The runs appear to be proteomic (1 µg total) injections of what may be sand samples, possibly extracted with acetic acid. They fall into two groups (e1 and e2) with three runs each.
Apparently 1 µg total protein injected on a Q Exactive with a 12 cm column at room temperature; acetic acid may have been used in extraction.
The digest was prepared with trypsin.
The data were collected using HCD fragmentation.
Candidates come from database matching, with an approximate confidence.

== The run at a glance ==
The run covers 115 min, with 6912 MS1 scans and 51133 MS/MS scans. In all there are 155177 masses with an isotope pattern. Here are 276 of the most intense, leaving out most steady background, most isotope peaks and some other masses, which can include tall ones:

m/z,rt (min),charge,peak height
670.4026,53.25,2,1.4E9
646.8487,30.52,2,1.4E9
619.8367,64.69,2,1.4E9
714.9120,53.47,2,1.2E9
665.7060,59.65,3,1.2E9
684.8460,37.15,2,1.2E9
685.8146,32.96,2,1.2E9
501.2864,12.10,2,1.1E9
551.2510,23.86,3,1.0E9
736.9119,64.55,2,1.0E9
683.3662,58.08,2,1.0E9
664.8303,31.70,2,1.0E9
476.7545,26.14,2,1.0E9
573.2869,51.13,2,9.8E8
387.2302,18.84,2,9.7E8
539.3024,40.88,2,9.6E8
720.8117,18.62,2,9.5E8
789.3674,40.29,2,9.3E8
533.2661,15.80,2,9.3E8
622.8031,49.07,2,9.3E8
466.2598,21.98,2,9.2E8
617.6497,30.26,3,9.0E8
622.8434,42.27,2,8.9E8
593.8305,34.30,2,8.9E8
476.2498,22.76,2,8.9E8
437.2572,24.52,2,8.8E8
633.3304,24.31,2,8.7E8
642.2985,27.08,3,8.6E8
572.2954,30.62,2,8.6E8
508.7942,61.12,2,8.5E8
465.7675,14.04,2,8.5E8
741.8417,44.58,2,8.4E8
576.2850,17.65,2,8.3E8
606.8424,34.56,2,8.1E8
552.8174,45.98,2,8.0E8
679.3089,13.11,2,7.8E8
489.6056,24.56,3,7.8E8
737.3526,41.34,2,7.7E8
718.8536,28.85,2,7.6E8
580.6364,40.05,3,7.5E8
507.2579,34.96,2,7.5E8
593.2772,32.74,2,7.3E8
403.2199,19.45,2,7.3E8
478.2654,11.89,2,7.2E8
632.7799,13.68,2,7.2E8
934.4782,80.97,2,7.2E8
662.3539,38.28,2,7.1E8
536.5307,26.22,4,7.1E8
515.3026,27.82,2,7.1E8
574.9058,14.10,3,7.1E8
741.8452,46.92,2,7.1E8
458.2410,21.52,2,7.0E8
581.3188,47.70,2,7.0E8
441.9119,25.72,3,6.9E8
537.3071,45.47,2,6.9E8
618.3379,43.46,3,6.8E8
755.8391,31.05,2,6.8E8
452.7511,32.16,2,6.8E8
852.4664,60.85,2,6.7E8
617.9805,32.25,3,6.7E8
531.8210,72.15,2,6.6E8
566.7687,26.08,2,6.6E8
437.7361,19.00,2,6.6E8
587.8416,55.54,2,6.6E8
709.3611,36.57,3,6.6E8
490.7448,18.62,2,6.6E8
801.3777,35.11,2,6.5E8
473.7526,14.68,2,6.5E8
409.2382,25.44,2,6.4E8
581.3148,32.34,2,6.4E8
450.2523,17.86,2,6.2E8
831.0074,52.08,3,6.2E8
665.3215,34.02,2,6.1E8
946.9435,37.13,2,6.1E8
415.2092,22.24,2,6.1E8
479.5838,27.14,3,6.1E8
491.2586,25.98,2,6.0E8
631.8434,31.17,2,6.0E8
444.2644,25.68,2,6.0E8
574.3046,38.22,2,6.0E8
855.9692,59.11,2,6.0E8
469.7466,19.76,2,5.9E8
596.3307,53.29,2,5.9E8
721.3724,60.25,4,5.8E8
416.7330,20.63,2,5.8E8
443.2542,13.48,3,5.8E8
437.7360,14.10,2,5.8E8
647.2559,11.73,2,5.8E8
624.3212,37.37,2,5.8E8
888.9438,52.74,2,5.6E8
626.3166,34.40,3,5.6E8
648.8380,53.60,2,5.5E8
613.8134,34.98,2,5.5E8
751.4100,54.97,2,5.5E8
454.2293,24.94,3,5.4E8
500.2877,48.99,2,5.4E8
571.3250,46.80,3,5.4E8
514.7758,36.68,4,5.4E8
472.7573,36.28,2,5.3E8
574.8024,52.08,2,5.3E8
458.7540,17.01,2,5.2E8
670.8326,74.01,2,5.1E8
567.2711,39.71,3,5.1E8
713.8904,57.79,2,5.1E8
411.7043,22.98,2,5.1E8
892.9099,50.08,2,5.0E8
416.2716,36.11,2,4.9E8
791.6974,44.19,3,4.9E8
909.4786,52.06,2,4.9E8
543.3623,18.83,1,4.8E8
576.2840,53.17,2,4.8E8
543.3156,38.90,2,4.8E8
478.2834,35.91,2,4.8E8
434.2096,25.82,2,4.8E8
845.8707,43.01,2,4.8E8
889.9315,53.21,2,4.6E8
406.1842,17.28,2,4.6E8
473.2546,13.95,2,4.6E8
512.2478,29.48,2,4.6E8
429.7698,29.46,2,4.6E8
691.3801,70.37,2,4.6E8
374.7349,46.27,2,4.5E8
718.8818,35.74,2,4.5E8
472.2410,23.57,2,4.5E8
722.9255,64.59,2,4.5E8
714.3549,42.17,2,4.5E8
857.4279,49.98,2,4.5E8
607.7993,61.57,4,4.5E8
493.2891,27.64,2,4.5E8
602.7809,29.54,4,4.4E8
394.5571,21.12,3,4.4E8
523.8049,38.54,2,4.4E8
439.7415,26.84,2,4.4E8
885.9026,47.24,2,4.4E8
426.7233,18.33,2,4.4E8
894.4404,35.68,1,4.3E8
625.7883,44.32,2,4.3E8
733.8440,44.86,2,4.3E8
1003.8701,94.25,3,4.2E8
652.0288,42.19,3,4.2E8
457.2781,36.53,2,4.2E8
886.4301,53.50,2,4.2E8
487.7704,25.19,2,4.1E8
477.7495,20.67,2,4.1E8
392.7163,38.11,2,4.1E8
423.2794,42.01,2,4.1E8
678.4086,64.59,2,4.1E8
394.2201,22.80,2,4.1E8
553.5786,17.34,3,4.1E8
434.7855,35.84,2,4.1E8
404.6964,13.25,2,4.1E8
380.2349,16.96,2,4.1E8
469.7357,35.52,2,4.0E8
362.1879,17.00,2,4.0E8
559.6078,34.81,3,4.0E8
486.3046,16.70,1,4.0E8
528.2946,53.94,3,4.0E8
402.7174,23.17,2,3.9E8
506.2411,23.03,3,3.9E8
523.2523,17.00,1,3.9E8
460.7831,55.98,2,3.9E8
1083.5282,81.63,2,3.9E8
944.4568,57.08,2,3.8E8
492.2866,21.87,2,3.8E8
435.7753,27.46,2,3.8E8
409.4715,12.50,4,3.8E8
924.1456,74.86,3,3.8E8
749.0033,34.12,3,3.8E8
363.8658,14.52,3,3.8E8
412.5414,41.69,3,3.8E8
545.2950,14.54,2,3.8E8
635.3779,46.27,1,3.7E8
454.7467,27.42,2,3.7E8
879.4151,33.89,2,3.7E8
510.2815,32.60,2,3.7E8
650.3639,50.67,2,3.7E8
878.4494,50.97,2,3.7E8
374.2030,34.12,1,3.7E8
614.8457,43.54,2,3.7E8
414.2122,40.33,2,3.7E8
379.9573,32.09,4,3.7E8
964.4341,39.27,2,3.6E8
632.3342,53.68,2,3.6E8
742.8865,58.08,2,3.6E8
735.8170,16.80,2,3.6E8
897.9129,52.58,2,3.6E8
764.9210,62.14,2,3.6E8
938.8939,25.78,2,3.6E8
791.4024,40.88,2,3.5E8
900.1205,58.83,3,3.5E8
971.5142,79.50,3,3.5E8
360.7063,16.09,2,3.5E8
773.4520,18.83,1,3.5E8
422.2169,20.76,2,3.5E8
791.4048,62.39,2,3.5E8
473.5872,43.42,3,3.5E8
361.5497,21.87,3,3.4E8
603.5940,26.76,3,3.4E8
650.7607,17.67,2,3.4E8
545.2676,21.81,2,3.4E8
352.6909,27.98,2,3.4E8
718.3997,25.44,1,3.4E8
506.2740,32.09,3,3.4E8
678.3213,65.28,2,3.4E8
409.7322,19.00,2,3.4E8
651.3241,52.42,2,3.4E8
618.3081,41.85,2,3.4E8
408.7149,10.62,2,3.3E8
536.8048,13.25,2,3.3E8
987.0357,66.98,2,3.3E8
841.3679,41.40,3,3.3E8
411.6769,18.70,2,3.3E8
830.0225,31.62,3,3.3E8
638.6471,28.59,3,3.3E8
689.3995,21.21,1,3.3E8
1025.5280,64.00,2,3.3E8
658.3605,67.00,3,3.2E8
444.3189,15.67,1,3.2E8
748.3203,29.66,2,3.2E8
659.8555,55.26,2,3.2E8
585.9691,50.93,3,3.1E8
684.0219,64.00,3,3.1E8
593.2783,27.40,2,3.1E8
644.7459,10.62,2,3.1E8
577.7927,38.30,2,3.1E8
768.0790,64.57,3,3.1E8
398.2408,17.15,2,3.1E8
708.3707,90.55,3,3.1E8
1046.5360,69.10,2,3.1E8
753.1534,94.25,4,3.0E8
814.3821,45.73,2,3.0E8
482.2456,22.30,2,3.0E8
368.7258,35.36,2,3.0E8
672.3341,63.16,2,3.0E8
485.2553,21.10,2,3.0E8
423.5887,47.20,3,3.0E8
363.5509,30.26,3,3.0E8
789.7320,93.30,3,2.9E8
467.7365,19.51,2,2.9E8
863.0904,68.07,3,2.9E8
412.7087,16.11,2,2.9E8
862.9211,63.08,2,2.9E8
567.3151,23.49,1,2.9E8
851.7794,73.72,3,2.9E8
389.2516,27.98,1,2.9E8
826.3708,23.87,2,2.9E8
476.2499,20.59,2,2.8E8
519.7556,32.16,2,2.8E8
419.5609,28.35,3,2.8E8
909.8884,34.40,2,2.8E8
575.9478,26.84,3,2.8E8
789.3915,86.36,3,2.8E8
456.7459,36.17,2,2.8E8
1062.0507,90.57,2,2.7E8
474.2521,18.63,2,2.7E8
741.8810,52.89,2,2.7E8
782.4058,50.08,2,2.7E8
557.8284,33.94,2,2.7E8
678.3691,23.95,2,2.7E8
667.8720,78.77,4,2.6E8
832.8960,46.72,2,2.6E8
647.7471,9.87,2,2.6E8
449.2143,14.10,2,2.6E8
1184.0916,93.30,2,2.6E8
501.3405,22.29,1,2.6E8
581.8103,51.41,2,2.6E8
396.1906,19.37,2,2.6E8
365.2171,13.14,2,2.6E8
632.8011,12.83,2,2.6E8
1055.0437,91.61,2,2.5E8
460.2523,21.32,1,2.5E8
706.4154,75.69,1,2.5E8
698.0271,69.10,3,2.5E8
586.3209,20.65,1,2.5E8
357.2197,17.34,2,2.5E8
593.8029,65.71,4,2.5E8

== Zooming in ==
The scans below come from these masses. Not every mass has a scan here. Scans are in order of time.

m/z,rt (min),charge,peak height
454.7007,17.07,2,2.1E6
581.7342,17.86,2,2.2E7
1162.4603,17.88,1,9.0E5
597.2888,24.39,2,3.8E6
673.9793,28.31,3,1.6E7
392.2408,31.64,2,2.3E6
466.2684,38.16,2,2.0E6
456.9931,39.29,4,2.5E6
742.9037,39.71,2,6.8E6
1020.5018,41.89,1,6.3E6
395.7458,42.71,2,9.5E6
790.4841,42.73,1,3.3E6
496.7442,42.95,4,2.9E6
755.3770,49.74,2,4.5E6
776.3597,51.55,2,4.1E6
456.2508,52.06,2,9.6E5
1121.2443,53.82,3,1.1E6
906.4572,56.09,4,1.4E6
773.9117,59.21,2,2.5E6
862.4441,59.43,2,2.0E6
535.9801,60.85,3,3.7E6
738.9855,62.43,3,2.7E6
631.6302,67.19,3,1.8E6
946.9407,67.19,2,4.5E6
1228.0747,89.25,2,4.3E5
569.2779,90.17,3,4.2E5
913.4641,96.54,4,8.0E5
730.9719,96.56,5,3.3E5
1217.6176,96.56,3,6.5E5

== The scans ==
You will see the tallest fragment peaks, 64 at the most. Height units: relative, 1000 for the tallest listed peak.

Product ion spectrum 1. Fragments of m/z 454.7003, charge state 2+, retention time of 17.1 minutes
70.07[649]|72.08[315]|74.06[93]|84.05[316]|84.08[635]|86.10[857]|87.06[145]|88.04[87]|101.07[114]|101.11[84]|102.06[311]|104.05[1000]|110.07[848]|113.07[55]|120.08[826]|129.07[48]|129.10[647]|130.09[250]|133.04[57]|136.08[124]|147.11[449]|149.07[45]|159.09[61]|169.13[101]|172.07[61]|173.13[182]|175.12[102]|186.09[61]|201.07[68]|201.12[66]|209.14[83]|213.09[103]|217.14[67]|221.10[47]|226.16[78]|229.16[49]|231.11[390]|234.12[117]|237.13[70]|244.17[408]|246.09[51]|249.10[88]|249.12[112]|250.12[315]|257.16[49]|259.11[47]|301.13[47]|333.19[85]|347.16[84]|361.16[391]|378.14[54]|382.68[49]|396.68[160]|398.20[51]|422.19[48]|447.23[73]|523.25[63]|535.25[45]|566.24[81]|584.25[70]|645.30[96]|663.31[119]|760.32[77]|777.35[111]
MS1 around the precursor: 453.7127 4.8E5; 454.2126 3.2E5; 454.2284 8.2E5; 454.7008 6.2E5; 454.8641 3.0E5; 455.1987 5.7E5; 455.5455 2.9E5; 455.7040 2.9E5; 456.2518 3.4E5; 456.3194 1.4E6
Top hit: MNTDNWK
Confidence in the match: firm, 99%
Ions assigned: T immonium (74.06), K-NH3 immonium (84.08), N immonium (87.06), D immonium (88.04), K immonium (101.11), M immonium (104.05), y1-H2O (129.10), y1-NH3 (130.09), y1 (147.11), W immonium (159.09), b2 (246.09), y2 (333.19), y3 (447.23), y5-H2O (645.30), y5 (663.31), y6-NH3 (760.32), y6 (777.35)

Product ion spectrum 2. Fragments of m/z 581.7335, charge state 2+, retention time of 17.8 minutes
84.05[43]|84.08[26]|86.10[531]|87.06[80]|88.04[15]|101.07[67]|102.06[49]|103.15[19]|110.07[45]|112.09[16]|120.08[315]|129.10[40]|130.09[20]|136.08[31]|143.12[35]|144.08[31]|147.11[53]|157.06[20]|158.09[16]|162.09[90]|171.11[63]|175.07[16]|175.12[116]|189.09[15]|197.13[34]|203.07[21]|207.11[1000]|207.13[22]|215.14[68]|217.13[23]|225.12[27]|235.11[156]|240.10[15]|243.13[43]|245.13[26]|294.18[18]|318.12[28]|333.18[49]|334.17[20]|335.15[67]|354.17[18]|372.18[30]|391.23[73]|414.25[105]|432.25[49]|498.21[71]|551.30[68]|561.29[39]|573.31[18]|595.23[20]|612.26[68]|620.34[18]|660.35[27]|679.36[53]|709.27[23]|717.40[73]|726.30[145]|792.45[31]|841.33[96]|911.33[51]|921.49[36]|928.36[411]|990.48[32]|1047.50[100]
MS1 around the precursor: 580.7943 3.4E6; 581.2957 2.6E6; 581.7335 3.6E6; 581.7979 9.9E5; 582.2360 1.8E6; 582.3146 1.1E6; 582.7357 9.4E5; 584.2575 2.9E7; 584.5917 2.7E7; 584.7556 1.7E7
Top hit: SFSDNNYC[Carbamidomethyl]R
Confidence in the match: firm, 99%
Ions assigned: N immonium (87.06), D immonium (88.04), R-NH3 immonium (112.09), F immonium (120.08), Y immonium (136.08), y1-NH3 (158.09), int(SD-CO) (175.07), y1 (175.12), int(SD) (203.07), a2 (207.11), b2 (235.11), y2-NH3 (318.12), y2 (335.15), y3 (498.21), y4-NH3 (595.23), y4 (612.26), y5-NH3 (709.27), y5 (726.30), y6 (841.33), y7-NH3 (911.33), y7 (928.36)
Probably co-isolated: IGGGSEVEVGEK, charge 2, m/z 580.79; its peaks: y1 (147.11), b2 (171.11), y3 (333.18), y4 (432.25), y5 (561.29), y6 (660.35), y10 (990.48), y11 (1047.50)

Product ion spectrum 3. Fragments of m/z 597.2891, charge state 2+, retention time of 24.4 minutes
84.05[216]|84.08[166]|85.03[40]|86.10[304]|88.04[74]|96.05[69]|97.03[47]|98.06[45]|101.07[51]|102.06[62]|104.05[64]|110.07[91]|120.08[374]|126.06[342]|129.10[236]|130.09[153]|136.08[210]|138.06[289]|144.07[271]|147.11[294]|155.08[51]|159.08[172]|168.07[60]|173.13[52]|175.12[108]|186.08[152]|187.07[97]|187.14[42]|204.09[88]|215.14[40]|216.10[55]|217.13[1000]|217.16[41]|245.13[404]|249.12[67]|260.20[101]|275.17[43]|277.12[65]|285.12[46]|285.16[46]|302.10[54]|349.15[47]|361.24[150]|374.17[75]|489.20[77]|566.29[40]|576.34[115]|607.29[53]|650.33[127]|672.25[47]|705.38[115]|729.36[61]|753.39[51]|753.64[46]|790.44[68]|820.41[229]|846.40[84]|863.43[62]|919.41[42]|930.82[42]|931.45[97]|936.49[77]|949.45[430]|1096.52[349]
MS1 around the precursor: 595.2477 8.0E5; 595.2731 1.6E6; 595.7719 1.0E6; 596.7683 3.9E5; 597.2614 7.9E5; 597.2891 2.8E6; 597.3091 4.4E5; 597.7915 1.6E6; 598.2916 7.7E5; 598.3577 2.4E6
Top hit: PFEDESQTLK
Confidence in the match: firm, 99%
Ions assigned: E-H2O immonium (84.05), K-NH3 immonium (84.08), L/I immonium (86.10), D immonium (88.04), Q immonium (101.07), E immonium (102.06), F immonium (120.08), y1-H2O (129.10), y1-NH3 (130.09), y1 (147.11), int(TL-CO) (187.14), int(TL) (215.14), int(SQ) (216.10), a2 (217.13), b2 (245.13), int(FE-CO) (249.12), y2 (260.20), int(FE) (277.12), y3 (361.24), b3 (374.17), b4 (489.20), y5 (576.34), y6 (705.38), y7 (820.41), y8-H2O (931.45), y8 (949.45), y9 (1096.52)

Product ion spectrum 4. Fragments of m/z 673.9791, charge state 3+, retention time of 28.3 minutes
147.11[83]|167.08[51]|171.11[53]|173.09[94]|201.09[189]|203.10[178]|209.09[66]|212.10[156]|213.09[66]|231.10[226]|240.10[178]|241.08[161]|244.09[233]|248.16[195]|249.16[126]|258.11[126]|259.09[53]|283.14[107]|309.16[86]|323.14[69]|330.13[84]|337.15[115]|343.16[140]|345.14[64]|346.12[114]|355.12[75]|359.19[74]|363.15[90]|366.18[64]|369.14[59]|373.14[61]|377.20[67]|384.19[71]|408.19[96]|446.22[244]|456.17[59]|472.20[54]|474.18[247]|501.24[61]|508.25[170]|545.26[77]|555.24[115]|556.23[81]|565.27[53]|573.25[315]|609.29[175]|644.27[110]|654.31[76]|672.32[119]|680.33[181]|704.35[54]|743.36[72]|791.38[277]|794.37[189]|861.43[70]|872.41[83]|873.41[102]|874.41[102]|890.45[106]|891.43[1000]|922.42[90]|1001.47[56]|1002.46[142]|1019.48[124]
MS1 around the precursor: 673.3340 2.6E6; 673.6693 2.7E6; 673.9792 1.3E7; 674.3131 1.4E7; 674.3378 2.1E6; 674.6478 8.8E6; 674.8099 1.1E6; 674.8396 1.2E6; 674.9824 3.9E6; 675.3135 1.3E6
Top hit: unknown

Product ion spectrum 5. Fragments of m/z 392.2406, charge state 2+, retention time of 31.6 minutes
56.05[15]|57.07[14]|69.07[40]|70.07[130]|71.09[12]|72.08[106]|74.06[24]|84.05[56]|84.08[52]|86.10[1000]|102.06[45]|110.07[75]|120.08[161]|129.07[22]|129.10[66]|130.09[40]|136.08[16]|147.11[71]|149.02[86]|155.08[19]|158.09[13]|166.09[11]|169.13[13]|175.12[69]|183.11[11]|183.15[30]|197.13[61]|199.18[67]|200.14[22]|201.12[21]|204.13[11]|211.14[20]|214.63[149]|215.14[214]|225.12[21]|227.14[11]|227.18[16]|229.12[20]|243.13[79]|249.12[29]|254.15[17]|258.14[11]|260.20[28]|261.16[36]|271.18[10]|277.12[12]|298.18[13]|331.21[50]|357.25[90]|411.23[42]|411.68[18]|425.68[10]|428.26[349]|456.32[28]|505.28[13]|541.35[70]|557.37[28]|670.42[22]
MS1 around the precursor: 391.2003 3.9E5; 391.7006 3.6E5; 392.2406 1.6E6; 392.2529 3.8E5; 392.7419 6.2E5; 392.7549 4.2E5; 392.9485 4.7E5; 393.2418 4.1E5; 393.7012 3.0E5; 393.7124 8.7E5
Top hit: EIIPGVR
Confidence in the match: good, 85%
Ions assigned: P immonium (70.07), V immonium (72.08), E-H2O immonium (84.05), L/I immonium (86.10), a1 (102.06), int(PG) (155.08), y1-NH3 (158.09), y1 (175.12), int(IP-CO) (183.15), int(II-CO) (199.18), int(IP) (211.14), y4++ (214.63), a2 (215.14), b2-H2O (225.12), int(II) (227.18), b2 (243.13), int(PGV) (254.15), y5++ (271.18), y3 (331.21), y4-NH3 (411.23), y4 (428.26), y5 (541.35)

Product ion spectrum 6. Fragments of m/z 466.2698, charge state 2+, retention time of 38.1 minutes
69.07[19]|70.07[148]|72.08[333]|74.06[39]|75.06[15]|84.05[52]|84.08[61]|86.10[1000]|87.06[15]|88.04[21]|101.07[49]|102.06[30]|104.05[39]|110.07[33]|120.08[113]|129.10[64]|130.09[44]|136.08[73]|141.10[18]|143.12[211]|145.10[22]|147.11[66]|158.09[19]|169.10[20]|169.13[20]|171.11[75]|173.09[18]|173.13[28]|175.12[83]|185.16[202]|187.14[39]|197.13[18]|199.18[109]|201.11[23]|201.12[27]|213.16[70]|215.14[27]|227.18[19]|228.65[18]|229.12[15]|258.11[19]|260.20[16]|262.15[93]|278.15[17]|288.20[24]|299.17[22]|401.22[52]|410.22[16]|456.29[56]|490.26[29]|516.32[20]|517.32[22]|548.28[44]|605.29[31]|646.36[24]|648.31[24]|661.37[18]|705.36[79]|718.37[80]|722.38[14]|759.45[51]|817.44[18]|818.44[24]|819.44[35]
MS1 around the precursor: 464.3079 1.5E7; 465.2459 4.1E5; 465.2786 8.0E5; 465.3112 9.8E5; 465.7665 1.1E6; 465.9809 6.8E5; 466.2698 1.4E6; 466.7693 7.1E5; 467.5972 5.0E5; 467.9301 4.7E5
Top hit: IVLDLDSR selected as M+1
Confidence in the match: fair, 75%
Other possibilities: LLGIQEMK [speculative, 15%]
Another sequence also explains some of the peaks.
Ions assigned (best match): V immonium (72.08), L/I immonium (86.10), D immonium (88.04), y1-NH3 (158.09), y1 (175.12), a2 (185.16), int(LD-CO) (201.12), b2 (213.16), int(LD) (229.12), y2 (262.15), y4 (490.26), y5 (605.29), y6 (718.37), y7 (817.44), y7 isotope (818.44)

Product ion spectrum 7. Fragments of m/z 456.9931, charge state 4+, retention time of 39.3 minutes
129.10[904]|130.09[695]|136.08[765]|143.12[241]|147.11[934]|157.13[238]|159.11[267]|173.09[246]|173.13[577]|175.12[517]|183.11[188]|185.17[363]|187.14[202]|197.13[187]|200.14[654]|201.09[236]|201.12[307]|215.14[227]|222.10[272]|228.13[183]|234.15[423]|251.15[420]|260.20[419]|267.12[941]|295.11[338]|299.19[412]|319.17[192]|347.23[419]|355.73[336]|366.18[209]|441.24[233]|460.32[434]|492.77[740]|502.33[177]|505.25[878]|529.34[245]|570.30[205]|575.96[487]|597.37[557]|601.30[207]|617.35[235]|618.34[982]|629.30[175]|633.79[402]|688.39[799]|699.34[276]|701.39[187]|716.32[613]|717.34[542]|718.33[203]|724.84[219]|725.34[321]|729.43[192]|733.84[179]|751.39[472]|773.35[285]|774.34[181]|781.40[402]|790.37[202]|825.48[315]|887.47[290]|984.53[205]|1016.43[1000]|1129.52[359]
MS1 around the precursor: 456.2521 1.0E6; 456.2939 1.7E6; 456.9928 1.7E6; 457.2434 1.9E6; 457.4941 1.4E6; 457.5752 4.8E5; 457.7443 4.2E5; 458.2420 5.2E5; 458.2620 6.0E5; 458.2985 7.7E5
Top hit: VSIRDEDGQDIHLSLK
Confidence in the match: firm, 99%
Ions assigned: y1-H2O (129.10), y1-NH3 (130.09), y1 (147.11), a2 (159.11), y2 (260.20), y5++ (299.19), y3 (347.23), y6++ (355.73), int(DIH) (366.18), y4 (460.32), y15+++ (575.96), y5 (597.37), y7 (825.48)

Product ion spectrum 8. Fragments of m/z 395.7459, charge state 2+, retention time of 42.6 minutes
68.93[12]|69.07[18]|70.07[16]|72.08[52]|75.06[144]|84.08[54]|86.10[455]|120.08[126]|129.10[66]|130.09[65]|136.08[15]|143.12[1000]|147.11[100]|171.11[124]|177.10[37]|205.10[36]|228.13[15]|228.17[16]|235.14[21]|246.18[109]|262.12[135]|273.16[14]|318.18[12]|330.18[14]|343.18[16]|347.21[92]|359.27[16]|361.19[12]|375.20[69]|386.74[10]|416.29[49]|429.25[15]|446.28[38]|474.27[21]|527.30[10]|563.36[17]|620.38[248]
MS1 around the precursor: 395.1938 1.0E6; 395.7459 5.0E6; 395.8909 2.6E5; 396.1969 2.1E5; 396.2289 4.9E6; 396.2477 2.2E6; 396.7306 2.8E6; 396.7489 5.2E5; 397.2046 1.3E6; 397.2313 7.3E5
Top hit: GIGFGLVK
Confidence in the match: firm, 99%
Ions assigned: V immonium (72.08), K-NH3 immonium (84.08), L/I immonium (86.10), F immonium (120.08), y1-H2O (129.10), y1-NH3 (130.09), a2 (143.12), y1 (147.11), b2 (171.11), int(GF-CO) (177.10), int(GF) (205.10), b3 (228.13), y2-H2O (228.17), y2 (246.18), int(GFG) (262.12), int(IGF) (318.18), a4 (347.21), y3 (359.27), b4 (375.20), parent-H2O++ (386.74), y4 (416.29), b6-H2O (527.30), y5 (563.36), y6 (620.38)

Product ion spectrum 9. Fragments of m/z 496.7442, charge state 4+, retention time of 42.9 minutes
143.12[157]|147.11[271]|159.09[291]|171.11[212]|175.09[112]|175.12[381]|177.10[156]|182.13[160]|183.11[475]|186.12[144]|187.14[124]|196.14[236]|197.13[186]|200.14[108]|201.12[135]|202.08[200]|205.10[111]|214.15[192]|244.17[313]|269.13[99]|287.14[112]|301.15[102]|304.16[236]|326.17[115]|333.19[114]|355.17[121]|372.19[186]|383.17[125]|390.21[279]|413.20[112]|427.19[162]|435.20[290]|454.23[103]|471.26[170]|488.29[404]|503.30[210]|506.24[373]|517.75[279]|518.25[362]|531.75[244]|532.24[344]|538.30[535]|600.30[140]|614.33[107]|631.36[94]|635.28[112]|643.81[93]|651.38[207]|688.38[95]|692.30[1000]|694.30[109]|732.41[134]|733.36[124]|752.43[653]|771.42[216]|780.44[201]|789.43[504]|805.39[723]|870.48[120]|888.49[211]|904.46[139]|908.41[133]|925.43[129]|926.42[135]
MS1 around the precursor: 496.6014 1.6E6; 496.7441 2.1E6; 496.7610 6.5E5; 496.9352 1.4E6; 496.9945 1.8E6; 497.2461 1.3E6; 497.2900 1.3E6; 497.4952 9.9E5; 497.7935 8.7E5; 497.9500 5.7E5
Top hit: QVFWHSSAHVLGEAMER
Confidence in the match: firm, 99%
Ions assigned: W immonium (159.09), y1 (175.12), a2 (200.14), y2-NH3 (287.14), y2 (304.16), int(HSSA) (383.17), y3 (435.20), y4 (506.24), b9-H2O++ (531.75), b9-NH3++ (532.24), y11++ (600.30), y5 (635.28), y12++ (643.81), y6 (692.30), y7 (805.39), y8 (904.46), b8-H2O (925.43), b8-NH3 (926.42)
Probably co-isolated: VASNVEVGTQLGWK, charge 3, m/z 496.60; its peaks: y1 (147.11), b2 (171.11), y2 (333.19), b4 (372.19), y3 (390.21), y4 (503.30), y5 (631.36), y6 (732.41), y7 (789.43), y8 (888.49)

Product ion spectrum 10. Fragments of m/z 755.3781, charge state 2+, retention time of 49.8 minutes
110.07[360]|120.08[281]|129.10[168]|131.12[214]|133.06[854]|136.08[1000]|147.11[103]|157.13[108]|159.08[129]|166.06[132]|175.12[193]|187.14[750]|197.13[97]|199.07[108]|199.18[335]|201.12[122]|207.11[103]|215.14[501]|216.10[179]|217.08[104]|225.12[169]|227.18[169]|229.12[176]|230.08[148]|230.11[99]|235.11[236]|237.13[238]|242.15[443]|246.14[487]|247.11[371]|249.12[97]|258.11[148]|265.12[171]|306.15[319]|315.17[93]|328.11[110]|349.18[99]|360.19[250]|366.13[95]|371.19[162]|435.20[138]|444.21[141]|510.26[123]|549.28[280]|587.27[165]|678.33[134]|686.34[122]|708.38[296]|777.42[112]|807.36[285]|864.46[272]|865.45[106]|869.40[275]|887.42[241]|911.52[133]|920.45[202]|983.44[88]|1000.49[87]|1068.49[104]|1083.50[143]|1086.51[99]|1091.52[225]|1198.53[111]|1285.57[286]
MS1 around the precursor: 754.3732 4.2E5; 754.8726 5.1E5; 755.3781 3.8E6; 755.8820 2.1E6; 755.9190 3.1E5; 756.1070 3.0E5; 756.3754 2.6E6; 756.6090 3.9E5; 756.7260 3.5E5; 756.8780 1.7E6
Top hit: LQESEVNSIYTLN
Confidence in the match: firm, 99%
Ions assigned: y1 (133.06), Y immonium (136.08), b2-NH3 (225.12), y2-NH3 (229.12), b2 (242.15), y2 (246.14), int(NSI) (315.17), b3 (371.19), y4 (510.26), b5 (587.27), b6 (686.34), b8-H2O (869.40), b8 (887.42), b9 (1000.49)

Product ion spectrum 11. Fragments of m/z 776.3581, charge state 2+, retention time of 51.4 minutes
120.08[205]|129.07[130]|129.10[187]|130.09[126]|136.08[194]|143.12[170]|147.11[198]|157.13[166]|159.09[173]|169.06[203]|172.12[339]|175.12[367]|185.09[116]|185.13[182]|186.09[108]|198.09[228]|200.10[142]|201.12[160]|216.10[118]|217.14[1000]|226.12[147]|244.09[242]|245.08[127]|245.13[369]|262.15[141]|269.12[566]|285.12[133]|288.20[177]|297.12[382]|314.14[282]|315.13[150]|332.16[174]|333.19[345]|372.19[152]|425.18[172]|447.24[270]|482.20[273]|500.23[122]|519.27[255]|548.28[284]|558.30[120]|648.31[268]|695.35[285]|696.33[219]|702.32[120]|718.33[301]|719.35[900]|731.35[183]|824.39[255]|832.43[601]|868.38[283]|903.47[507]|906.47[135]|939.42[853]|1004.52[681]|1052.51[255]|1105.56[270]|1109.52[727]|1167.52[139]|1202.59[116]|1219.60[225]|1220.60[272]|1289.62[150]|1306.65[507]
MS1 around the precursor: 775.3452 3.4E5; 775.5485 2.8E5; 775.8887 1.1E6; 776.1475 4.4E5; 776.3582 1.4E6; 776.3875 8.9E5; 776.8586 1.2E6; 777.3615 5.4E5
Top hit: EGGAQGIDEFTNWK
Confidence in the match: firm, 99%
Ions assigned: F immonium (120.08), y1-H2O (129.10), y1-NH3 (130.09), y1 (147.11), W immonium (159.09), b2-H2O (169.06), int(GGA) (186.09), a3 (216.10), b3 (244.09), b4-H2O (297.12), int(GGAQ) (314.14), b4 (315.13), y2 (333.19), b5-H2O (425.18), y3 (447.24), b6-H2O (482.20), y4 (548.28), y5 (695.35), y6 (824.39), y7 (939.42), y8 (1052.51), y9 (1109.52)

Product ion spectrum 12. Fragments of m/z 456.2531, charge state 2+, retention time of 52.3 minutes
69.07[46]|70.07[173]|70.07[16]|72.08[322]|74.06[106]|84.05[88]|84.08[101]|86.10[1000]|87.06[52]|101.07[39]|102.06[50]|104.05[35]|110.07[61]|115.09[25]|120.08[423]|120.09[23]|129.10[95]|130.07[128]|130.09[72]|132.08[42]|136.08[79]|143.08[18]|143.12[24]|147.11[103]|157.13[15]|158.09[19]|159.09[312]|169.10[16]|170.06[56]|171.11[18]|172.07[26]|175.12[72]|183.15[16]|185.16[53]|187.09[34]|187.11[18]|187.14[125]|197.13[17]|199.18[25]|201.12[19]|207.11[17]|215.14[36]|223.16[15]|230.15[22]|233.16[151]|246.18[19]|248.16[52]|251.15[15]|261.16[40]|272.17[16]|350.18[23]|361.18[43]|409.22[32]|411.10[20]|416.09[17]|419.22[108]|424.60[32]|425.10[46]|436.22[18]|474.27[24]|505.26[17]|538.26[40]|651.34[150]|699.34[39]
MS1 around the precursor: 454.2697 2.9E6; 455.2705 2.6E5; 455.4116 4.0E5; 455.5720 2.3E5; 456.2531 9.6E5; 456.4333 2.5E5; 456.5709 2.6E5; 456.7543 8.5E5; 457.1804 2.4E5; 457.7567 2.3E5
Top hit: FLLESFR
Confidence in the match: good, 95%
Ions assigned: E-H2O immonium (84.05), L/I immonium (86.10), E immonium (102.06), F immonium (120.08), y1-NH3 (158.09), y1 (175.12), a2 (233.16), b2 (261.16), y3 (409.22), y4 (538.26), y5 (651.34)

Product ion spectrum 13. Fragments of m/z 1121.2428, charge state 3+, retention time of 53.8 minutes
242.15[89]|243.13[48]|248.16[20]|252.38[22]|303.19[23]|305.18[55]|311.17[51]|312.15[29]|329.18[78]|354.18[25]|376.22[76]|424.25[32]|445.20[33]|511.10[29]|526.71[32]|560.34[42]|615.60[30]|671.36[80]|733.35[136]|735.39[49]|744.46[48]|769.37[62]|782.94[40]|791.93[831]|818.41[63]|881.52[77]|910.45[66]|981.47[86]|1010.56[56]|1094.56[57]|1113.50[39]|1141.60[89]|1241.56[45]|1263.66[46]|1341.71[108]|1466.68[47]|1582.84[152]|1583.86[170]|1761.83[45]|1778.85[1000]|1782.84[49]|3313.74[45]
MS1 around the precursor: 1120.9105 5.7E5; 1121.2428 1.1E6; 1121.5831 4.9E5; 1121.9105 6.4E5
Top hit: no confident match

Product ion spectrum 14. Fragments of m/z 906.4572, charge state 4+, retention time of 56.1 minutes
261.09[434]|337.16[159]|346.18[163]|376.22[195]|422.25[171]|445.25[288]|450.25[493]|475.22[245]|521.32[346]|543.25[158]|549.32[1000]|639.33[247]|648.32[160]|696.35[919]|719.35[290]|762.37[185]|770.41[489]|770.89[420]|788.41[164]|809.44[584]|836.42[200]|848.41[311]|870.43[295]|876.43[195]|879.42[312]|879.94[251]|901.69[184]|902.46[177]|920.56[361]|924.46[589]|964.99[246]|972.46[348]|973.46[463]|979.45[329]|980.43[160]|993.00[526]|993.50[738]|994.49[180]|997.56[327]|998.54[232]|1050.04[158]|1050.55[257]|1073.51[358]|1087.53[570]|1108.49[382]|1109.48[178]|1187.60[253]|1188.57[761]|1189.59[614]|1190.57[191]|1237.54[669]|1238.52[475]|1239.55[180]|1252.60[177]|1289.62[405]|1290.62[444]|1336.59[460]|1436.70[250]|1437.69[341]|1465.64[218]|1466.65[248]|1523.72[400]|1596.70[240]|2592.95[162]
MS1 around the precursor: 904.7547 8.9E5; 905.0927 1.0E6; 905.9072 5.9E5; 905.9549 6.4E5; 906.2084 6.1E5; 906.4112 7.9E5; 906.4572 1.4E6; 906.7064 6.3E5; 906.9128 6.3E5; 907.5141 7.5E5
Top hit: IAQHVPTLHPTSEQMSLGGISFTTYDLGGHAQAR selected as M+2
Confidence in the match: fair, 65%
Other possibilities: IAQHVPTLHPTSEQ[Deamidated]MSLGGISFTTYDLGGHAQAR selected as M+1 [speculative, 35%]
The 1 Da shift has two readings: isotope or deamidation.
Ions assigned (best match): int(AQH) (337.16), a4 (422.25), y4 (445.25), b4 (450.25), a5 (521.32), int(PTSEQ) (543.25), b5 (549.32), y6 (639.33), y7 (696.35), y14++ (762.37), b14++ (770.41), y8 (809.44), b16-H2O++ (870.43), b16++ (879.42), parent-NH3++++ (901.69), y9 (924.46), b19++ (993.00), b19++ isotope (993.50), b9 (997.56), y10 (1087.53), y11 (1188.57), y12 (1289.62), y12 isotope (1290.62), y13 (1436.70), y27++ (1437.69), y14 (1523.72)

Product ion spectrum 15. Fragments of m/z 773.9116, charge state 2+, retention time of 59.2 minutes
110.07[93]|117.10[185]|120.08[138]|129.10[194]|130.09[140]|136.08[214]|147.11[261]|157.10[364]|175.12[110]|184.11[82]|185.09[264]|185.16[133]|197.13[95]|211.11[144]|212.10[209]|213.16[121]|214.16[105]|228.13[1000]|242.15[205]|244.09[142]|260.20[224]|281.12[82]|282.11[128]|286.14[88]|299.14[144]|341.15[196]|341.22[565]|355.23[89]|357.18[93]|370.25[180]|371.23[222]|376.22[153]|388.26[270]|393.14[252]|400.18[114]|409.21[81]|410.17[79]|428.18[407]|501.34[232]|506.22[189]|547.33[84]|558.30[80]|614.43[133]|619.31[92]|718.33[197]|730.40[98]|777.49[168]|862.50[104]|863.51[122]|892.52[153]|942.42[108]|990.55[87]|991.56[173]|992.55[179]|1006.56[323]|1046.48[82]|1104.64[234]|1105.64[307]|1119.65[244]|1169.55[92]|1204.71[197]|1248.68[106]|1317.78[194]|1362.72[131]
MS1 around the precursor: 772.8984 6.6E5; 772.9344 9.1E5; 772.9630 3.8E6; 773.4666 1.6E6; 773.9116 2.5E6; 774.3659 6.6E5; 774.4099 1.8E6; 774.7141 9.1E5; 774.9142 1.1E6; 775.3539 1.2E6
Top hit: SPNELNDYLIQLK
Confidence in the match: firm, 99%
Ions assigned: y1-H2O (129.10), y1-NH3 (130.09), Y immonium (136.08), y1 (147.11), a2 (157.10), b2 (185.09), y2 (260.20), b3-H2O (281.12), b3-NH3 (282.11), b3 (299.14), int(PNE) (341.15), int(LIQ) (355.23), int(NEL) (357.18), y3-H2O (370.25), y3-NH3 (371.23), y3 (388.26), int(NDY) (393.14), a4 (400.18), b4-H2O (410.17), b4 (428.18), y4 (501.34), int(LNDY) (506.22), y5 (614.43), y12++ (730.40), y6 (777.49), y7 (892.52), y8 (1006.56), b9 (1046.48), y9 (1119.65), y10 (1248.68), y11 (1362.72)

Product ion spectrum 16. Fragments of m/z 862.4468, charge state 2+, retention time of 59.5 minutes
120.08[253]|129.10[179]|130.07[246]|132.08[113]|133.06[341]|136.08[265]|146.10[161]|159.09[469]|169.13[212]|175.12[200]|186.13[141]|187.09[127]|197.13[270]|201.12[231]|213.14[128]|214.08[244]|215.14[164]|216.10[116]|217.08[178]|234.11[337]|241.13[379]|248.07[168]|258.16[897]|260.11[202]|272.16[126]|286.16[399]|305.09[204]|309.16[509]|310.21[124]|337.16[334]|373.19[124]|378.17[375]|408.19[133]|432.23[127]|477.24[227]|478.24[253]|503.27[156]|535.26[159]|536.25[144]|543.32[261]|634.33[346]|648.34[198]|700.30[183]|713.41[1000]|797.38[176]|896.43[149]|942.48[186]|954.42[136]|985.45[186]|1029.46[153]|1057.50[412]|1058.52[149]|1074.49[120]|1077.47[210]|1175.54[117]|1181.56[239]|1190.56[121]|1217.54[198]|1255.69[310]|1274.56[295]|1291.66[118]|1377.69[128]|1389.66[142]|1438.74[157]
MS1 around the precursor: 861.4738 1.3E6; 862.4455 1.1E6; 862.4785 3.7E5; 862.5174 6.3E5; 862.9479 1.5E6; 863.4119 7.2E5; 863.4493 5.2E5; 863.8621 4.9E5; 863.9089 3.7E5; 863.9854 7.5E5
Top hit: WVFNTEAHPVPVLTN
Confidence in the match: firm, 99%
Ions assigned: F immonium (120.08), y1 (133.06), W immonium (159.09), y2-H2O (216.10), y2-NH3 (217.08), y2 (234.11), a2 (258.16), b2 (286.16), int(PVL) (310.21), y5 (543.32), b8 (985.45), b10 (1181.56), y12 (1291.66), b12 (1377.69), y13 (1438.74)

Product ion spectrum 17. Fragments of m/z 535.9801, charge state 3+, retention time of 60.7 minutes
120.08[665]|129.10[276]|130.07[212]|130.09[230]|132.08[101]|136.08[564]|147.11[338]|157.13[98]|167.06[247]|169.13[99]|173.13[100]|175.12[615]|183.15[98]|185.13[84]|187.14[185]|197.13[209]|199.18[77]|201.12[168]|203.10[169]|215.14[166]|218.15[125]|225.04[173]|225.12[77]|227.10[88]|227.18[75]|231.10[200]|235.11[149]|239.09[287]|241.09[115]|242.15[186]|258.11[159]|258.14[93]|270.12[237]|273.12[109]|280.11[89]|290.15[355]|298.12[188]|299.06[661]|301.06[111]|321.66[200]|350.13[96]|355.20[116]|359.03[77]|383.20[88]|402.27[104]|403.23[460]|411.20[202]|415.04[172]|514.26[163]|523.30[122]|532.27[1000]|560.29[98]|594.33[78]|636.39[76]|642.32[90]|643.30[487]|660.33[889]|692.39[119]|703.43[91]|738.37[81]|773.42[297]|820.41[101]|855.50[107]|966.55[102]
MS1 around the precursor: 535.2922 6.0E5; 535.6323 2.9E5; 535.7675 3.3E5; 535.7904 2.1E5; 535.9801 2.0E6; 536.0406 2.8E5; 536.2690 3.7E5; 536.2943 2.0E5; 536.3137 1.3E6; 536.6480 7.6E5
Top hit: no peptide assigned

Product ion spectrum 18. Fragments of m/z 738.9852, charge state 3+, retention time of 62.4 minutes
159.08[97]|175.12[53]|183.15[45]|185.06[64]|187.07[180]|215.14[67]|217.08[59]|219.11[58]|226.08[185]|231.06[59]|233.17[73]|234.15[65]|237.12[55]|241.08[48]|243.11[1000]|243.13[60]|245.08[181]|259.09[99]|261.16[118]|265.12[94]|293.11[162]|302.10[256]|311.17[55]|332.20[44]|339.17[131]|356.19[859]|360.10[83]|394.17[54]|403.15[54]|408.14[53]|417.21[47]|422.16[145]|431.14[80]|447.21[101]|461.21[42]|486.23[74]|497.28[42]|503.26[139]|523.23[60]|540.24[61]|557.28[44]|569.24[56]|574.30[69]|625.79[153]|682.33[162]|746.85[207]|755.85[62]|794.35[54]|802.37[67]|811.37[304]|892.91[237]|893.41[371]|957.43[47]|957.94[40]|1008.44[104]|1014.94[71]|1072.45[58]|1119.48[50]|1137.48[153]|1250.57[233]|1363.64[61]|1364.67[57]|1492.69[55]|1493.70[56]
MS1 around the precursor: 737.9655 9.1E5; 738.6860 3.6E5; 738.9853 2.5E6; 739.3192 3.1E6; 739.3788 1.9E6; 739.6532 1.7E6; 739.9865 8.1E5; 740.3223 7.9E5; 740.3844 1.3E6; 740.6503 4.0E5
Top hit: ADDEYEEILEDVRDEC[Carbamidomethyl]SK
Confidence in the match: firm, 99%
Ions assigned: a2 (159.08), b2 (187.07), int(EI-CO) (215.14), int(DE-CO) (217.08), int(DD) (231.06), y2 (234.15), int(EE-H2O) (241.08), int(EI) (243.13), int(DE) (245.08), int(EE) (259.09), int(EY-CO) (265.12), int(EY) (293.11), b3 (302.10), int(DDE) (360.10), y3 (394.17), a4 (403.15), int(DEY) (408.14), int(EYE) (422.16), b4 (431.14), y7++ (447.21), int(DVRD) (486.23), y9++ (569.24), y10++ (625.79), y11++ (682.33), y12++ (746.85), y6 (794.35), y13-H2O++ (802.37), y13++ (811.37), y14++ (892.91), y7 (893.41), y15++ (957.43), y8 (1008.44), y16++ (1014.94), y17++ (1072.45), y9-H2O (1119.48), y9 (1137.48), y10 (1250.57), y12 (1492.69), y12 isotope (1493.70)

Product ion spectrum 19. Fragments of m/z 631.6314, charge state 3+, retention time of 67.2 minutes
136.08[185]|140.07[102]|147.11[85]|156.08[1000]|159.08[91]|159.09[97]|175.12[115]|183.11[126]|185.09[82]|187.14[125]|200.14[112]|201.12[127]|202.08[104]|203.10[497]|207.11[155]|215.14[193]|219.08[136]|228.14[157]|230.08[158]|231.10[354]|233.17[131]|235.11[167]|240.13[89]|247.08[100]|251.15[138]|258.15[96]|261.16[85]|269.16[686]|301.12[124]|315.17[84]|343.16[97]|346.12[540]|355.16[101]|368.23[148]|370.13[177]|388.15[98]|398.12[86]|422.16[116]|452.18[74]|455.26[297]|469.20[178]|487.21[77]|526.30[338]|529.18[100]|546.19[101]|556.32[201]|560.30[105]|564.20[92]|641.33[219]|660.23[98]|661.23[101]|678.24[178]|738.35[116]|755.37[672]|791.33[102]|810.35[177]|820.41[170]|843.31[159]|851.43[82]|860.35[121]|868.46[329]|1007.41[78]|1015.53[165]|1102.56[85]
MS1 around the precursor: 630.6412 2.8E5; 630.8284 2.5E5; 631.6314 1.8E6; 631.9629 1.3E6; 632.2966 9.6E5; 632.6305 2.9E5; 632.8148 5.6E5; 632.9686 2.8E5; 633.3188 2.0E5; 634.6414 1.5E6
Top hit: TEDMSNLSFLNDASVLH
Confidence in the match: firm, 99%
Ions assigned: y1 (156.08), int(AS) (159.08), int(LS-H2O) (183.11), int(LS) (201.12), int(SN) (202.08), a2 (203.10), int(SF-CO) (207.11), int(MS) (219.08), y4++ (228.14), int(ND) (230.08), b2 (231.10), int(FL-CO) (233.17), int(SF) (235.11), int(ASV-H2O) (240.13), int(DM) (247.08), y2-H2O (251.15), int(ASV) (258.15), int(FL) (261.16), y2 (269.16), int(NDA) (301.12), int(SNL) (315.17), int(LND) (343.16), b3 (346.12), y3 (368.23), int(NDAS) (388.15), y4 (455.26), y5 (526.30), b5-H2O (546.19), b5 (564.20), y6 (641.33), b6-H2O (660.23), b6 (678.24), y7-NH3 (738.35), y7 (755.37), b7 (791.33), y8-NH3 (851.43), b8-H2O (860.35), y8 (868.46), b9-H2O (1007.41), y9 (1015.53), y10 (1102.56)

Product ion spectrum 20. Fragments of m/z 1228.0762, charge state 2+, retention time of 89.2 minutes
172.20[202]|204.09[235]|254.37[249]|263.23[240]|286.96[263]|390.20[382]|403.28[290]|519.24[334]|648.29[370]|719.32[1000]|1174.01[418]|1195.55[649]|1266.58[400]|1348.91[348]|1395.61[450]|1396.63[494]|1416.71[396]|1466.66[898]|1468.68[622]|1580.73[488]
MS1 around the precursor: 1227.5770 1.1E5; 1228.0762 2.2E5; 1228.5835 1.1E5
Top hit: ANWDSTSLLAEASEFIAEENEK selected as M+1
Confidence in the match: good, 90%
Ions assigned: y3 (390.20), y4 (519.24), y5 (648.29), y6 (719.32), y10 (1195.55), y11 (1266.58), y12 (1395.61), y13 (1466.66)

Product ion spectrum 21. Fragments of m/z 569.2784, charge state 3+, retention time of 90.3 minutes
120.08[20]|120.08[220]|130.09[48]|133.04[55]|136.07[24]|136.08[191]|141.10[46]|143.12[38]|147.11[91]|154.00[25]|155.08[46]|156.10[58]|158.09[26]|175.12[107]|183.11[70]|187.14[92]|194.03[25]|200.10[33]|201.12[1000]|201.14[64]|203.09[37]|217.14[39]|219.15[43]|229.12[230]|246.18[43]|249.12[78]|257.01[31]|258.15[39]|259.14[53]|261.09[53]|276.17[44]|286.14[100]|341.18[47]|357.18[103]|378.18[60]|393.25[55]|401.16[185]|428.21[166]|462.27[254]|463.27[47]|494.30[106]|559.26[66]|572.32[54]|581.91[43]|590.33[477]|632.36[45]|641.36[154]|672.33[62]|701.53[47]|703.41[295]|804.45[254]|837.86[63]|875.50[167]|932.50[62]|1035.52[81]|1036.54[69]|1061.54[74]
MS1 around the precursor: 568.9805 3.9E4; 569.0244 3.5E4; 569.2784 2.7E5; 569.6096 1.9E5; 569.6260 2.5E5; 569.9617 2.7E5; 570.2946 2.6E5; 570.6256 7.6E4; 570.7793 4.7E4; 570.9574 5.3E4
Top hit: DIDGIMEQYFTFVK
Confidence in the match: firm, 99%
Ions assigned: F immonium (120.08), y1-NH3 (130.09), Y immonium (136.08), y1 (147.11), a2 (201.12), b2 (229.12), y2 (246.18), int(FT) (249.12), int(ME) (261.09), int(IDG) (286.14), y3 (393.25), b4 (401.16), y4 (494.30), int(YFTF) (559.26), y5 (641.36), y7 (932.50), y8 (1061.54)

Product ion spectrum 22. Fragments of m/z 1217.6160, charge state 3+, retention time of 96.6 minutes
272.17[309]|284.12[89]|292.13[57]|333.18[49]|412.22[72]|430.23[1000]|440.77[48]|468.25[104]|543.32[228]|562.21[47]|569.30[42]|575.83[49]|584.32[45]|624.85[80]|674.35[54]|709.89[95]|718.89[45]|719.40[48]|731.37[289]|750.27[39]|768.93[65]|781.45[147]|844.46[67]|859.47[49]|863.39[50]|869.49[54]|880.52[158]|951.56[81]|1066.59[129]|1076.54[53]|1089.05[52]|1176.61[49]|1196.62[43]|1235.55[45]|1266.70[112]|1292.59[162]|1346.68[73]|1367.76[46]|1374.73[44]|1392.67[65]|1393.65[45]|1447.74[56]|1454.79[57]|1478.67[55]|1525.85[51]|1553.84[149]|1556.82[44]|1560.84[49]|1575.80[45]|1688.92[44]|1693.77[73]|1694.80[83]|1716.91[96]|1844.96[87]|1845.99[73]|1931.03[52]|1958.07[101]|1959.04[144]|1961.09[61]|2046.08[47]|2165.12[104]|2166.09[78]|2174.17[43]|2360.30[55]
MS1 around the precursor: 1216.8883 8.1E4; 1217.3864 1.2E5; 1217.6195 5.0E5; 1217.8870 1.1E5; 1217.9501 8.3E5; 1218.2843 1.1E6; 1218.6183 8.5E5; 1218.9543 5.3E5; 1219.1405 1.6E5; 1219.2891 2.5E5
Top hit: RVPDSLIVADTVTSVYQISQSVGC[Carbamidomethyl]C[Carbamidomethyl]AIGMIPDAK
Confidence in the match: firm, 99%
Ions assigned: int(PDA) (284.12), int(YQ) (292.13), y3 (333.18), y4-H2O (412.22), y4 (430.23), b8++ (440.77), b4 (468.25), y5 (543.32), b11++ (584.32), b12-H2O++ (624.85), y6 (674.35), b14-H2O++ (718.89), b14-NH3++ (719.40), y7 (731.37), b15-NH3++ (768.93), b7 (781.45), y8 (844.46), b8 (880.52), b9 (951.56), b10 (1066.59), y11 (1235.55), b12 (1266.70), y12 (1292.59), b13 (1367.76), b14 (1454.79), y14 (1478.67), a15 (1525.85), b15 (1553.84), a16 (1688.92), y16 (1693.77), b16 (1716.91), b17 (1844.96), b18 (1958.07)

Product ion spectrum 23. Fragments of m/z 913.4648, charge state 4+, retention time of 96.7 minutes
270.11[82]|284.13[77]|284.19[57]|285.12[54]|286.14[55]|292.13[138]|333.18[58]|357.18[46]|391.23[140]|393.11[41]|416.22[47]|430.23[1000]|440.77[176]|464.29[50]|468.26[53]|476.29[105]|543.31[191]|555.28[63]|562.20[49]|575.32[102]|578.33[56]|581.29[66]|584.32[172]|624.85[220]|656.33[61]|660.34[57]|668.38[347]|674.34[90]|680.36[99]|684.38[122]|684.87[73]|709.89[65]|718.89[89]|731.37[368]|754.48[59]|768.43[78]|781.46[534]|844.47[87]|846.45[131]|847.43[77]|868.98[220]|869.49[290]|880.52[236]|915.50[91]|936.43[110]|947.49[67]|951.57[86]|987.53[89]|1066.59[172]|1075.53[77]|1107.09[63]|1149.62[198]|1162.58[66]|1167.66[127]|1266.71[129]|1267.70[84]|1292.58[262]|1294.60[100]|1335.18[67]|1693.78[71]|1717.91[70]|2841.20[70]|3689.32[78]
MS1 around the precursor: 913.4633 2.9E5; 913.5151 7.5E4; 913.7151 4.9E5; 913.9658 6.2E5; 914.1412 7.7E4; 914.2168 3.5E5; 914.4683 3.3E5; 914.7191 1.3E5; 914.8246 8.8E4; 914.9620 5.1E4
The same neutral mass as scan 22, in a different charge state and at about the same time. The peaks in common include that scan's y3, y4, y5, y6, y7, y8, y12 and y16.
Top hit: RVPDSLIVADTVTSVYQISQSVGC[Carbamidomethyl]C[Carbamidomethyl]AIGMIPDAK
Confidence in the match: firm, 99%
Ions assigned: int(PDA) (284.13), int(VAD) (286.14), int(YQ) (292.13), y3 (333.18), b7++ (391.23), int(ISQS) (416.22), y4 (430.23), b8++ (440.77), b4 (468.26), b9++ (476.29), y5 (543.31), b5 (555.28), b11-H2O++ (575.32), b11++ (584.32), b12-H2O++ (624.85), y6-H2O (656.33), b6 (668.38), y6 (674.34), b13++ (684.38), b14-H2O++ (718.89), y7 (731.37), b15-H2O++ (768.43), b7 (781.46), y8 (844.47), b8 (880.52), y9 (915.50), b9 (951.57), b10 (1066.59), y10 (1075.53), b11-H2O (1149.62), b11 (1167.66), b12 (1266.71), y12 (1292.58), y16 (1693.78)

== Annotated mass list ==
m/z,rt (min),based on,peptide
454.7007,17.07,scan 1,MNTDNWK
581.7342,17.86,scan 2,SFSDNNYC[Carbamidomethyl]R
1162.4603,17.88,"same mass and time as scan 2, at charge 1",SFSDNNYC[Carbamidomethyl]R
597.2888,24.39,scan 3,PFEDESQTLK
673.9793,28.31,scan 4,unlabelled
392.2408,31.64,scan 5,EIIPGVR
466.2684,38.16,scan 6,IVLDLDSR selected as M+1 (uncertain)
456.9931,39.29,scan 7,VSIRDEDGQDIHLSLK
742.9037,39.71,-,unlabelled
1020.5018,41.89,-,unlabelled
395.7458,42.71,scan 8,GIGFGLVK
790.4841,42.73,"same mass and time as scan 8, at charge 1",GIGFGLVK
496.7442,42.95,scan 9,QVFWHSSAHVLGEAMER
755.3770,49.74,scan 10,LQESEVNSIYTLN
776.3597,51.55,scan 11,EGGAQGIDEFTNWK
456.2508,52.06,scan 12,FLLESFR
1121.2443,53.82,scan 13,unlabelled
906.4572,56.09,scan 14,IAQHVPTLHPTSEQMSLGGISFTTYDLGGHAQAR selected as M+2 (uncertain)
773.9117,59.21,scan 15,SPNELNDYLIQLK
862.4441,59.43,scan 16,WVFNTEAHPVPVLTN
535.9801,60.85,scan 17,unlabelled
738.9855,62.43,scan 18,ADDEYEEILEDVRDEC[Carbamidomethyl]SK
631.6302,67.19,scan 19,TEDMSNLSFLNDASVLH
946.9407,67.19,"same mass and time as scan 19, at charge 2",TEDMSNLSFLNDASVLH
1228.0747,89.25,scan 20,ANWDSTSLLAEASEFIAEENEK selected as M+1
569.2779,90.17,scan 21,DIDGIMEQYFTFVK
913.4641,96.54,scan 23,RVPDSLIVADTVTSVYQISQSVGC[Carbamidomethyl]C[Carbamidomethyl]AIGMIPDAK
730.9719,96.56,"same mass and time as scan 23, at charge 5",RVPDSLIVADTVTSVYQISQSVGC[Carbamidomethyl]C[Carbamidomethyl]AIGMIPDAK
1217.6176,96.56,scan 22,RVPDSLIVADTVTSVYQISQSVGC[Carbamidomethyl]C[Carbamidomethyl]AIGMIPDAK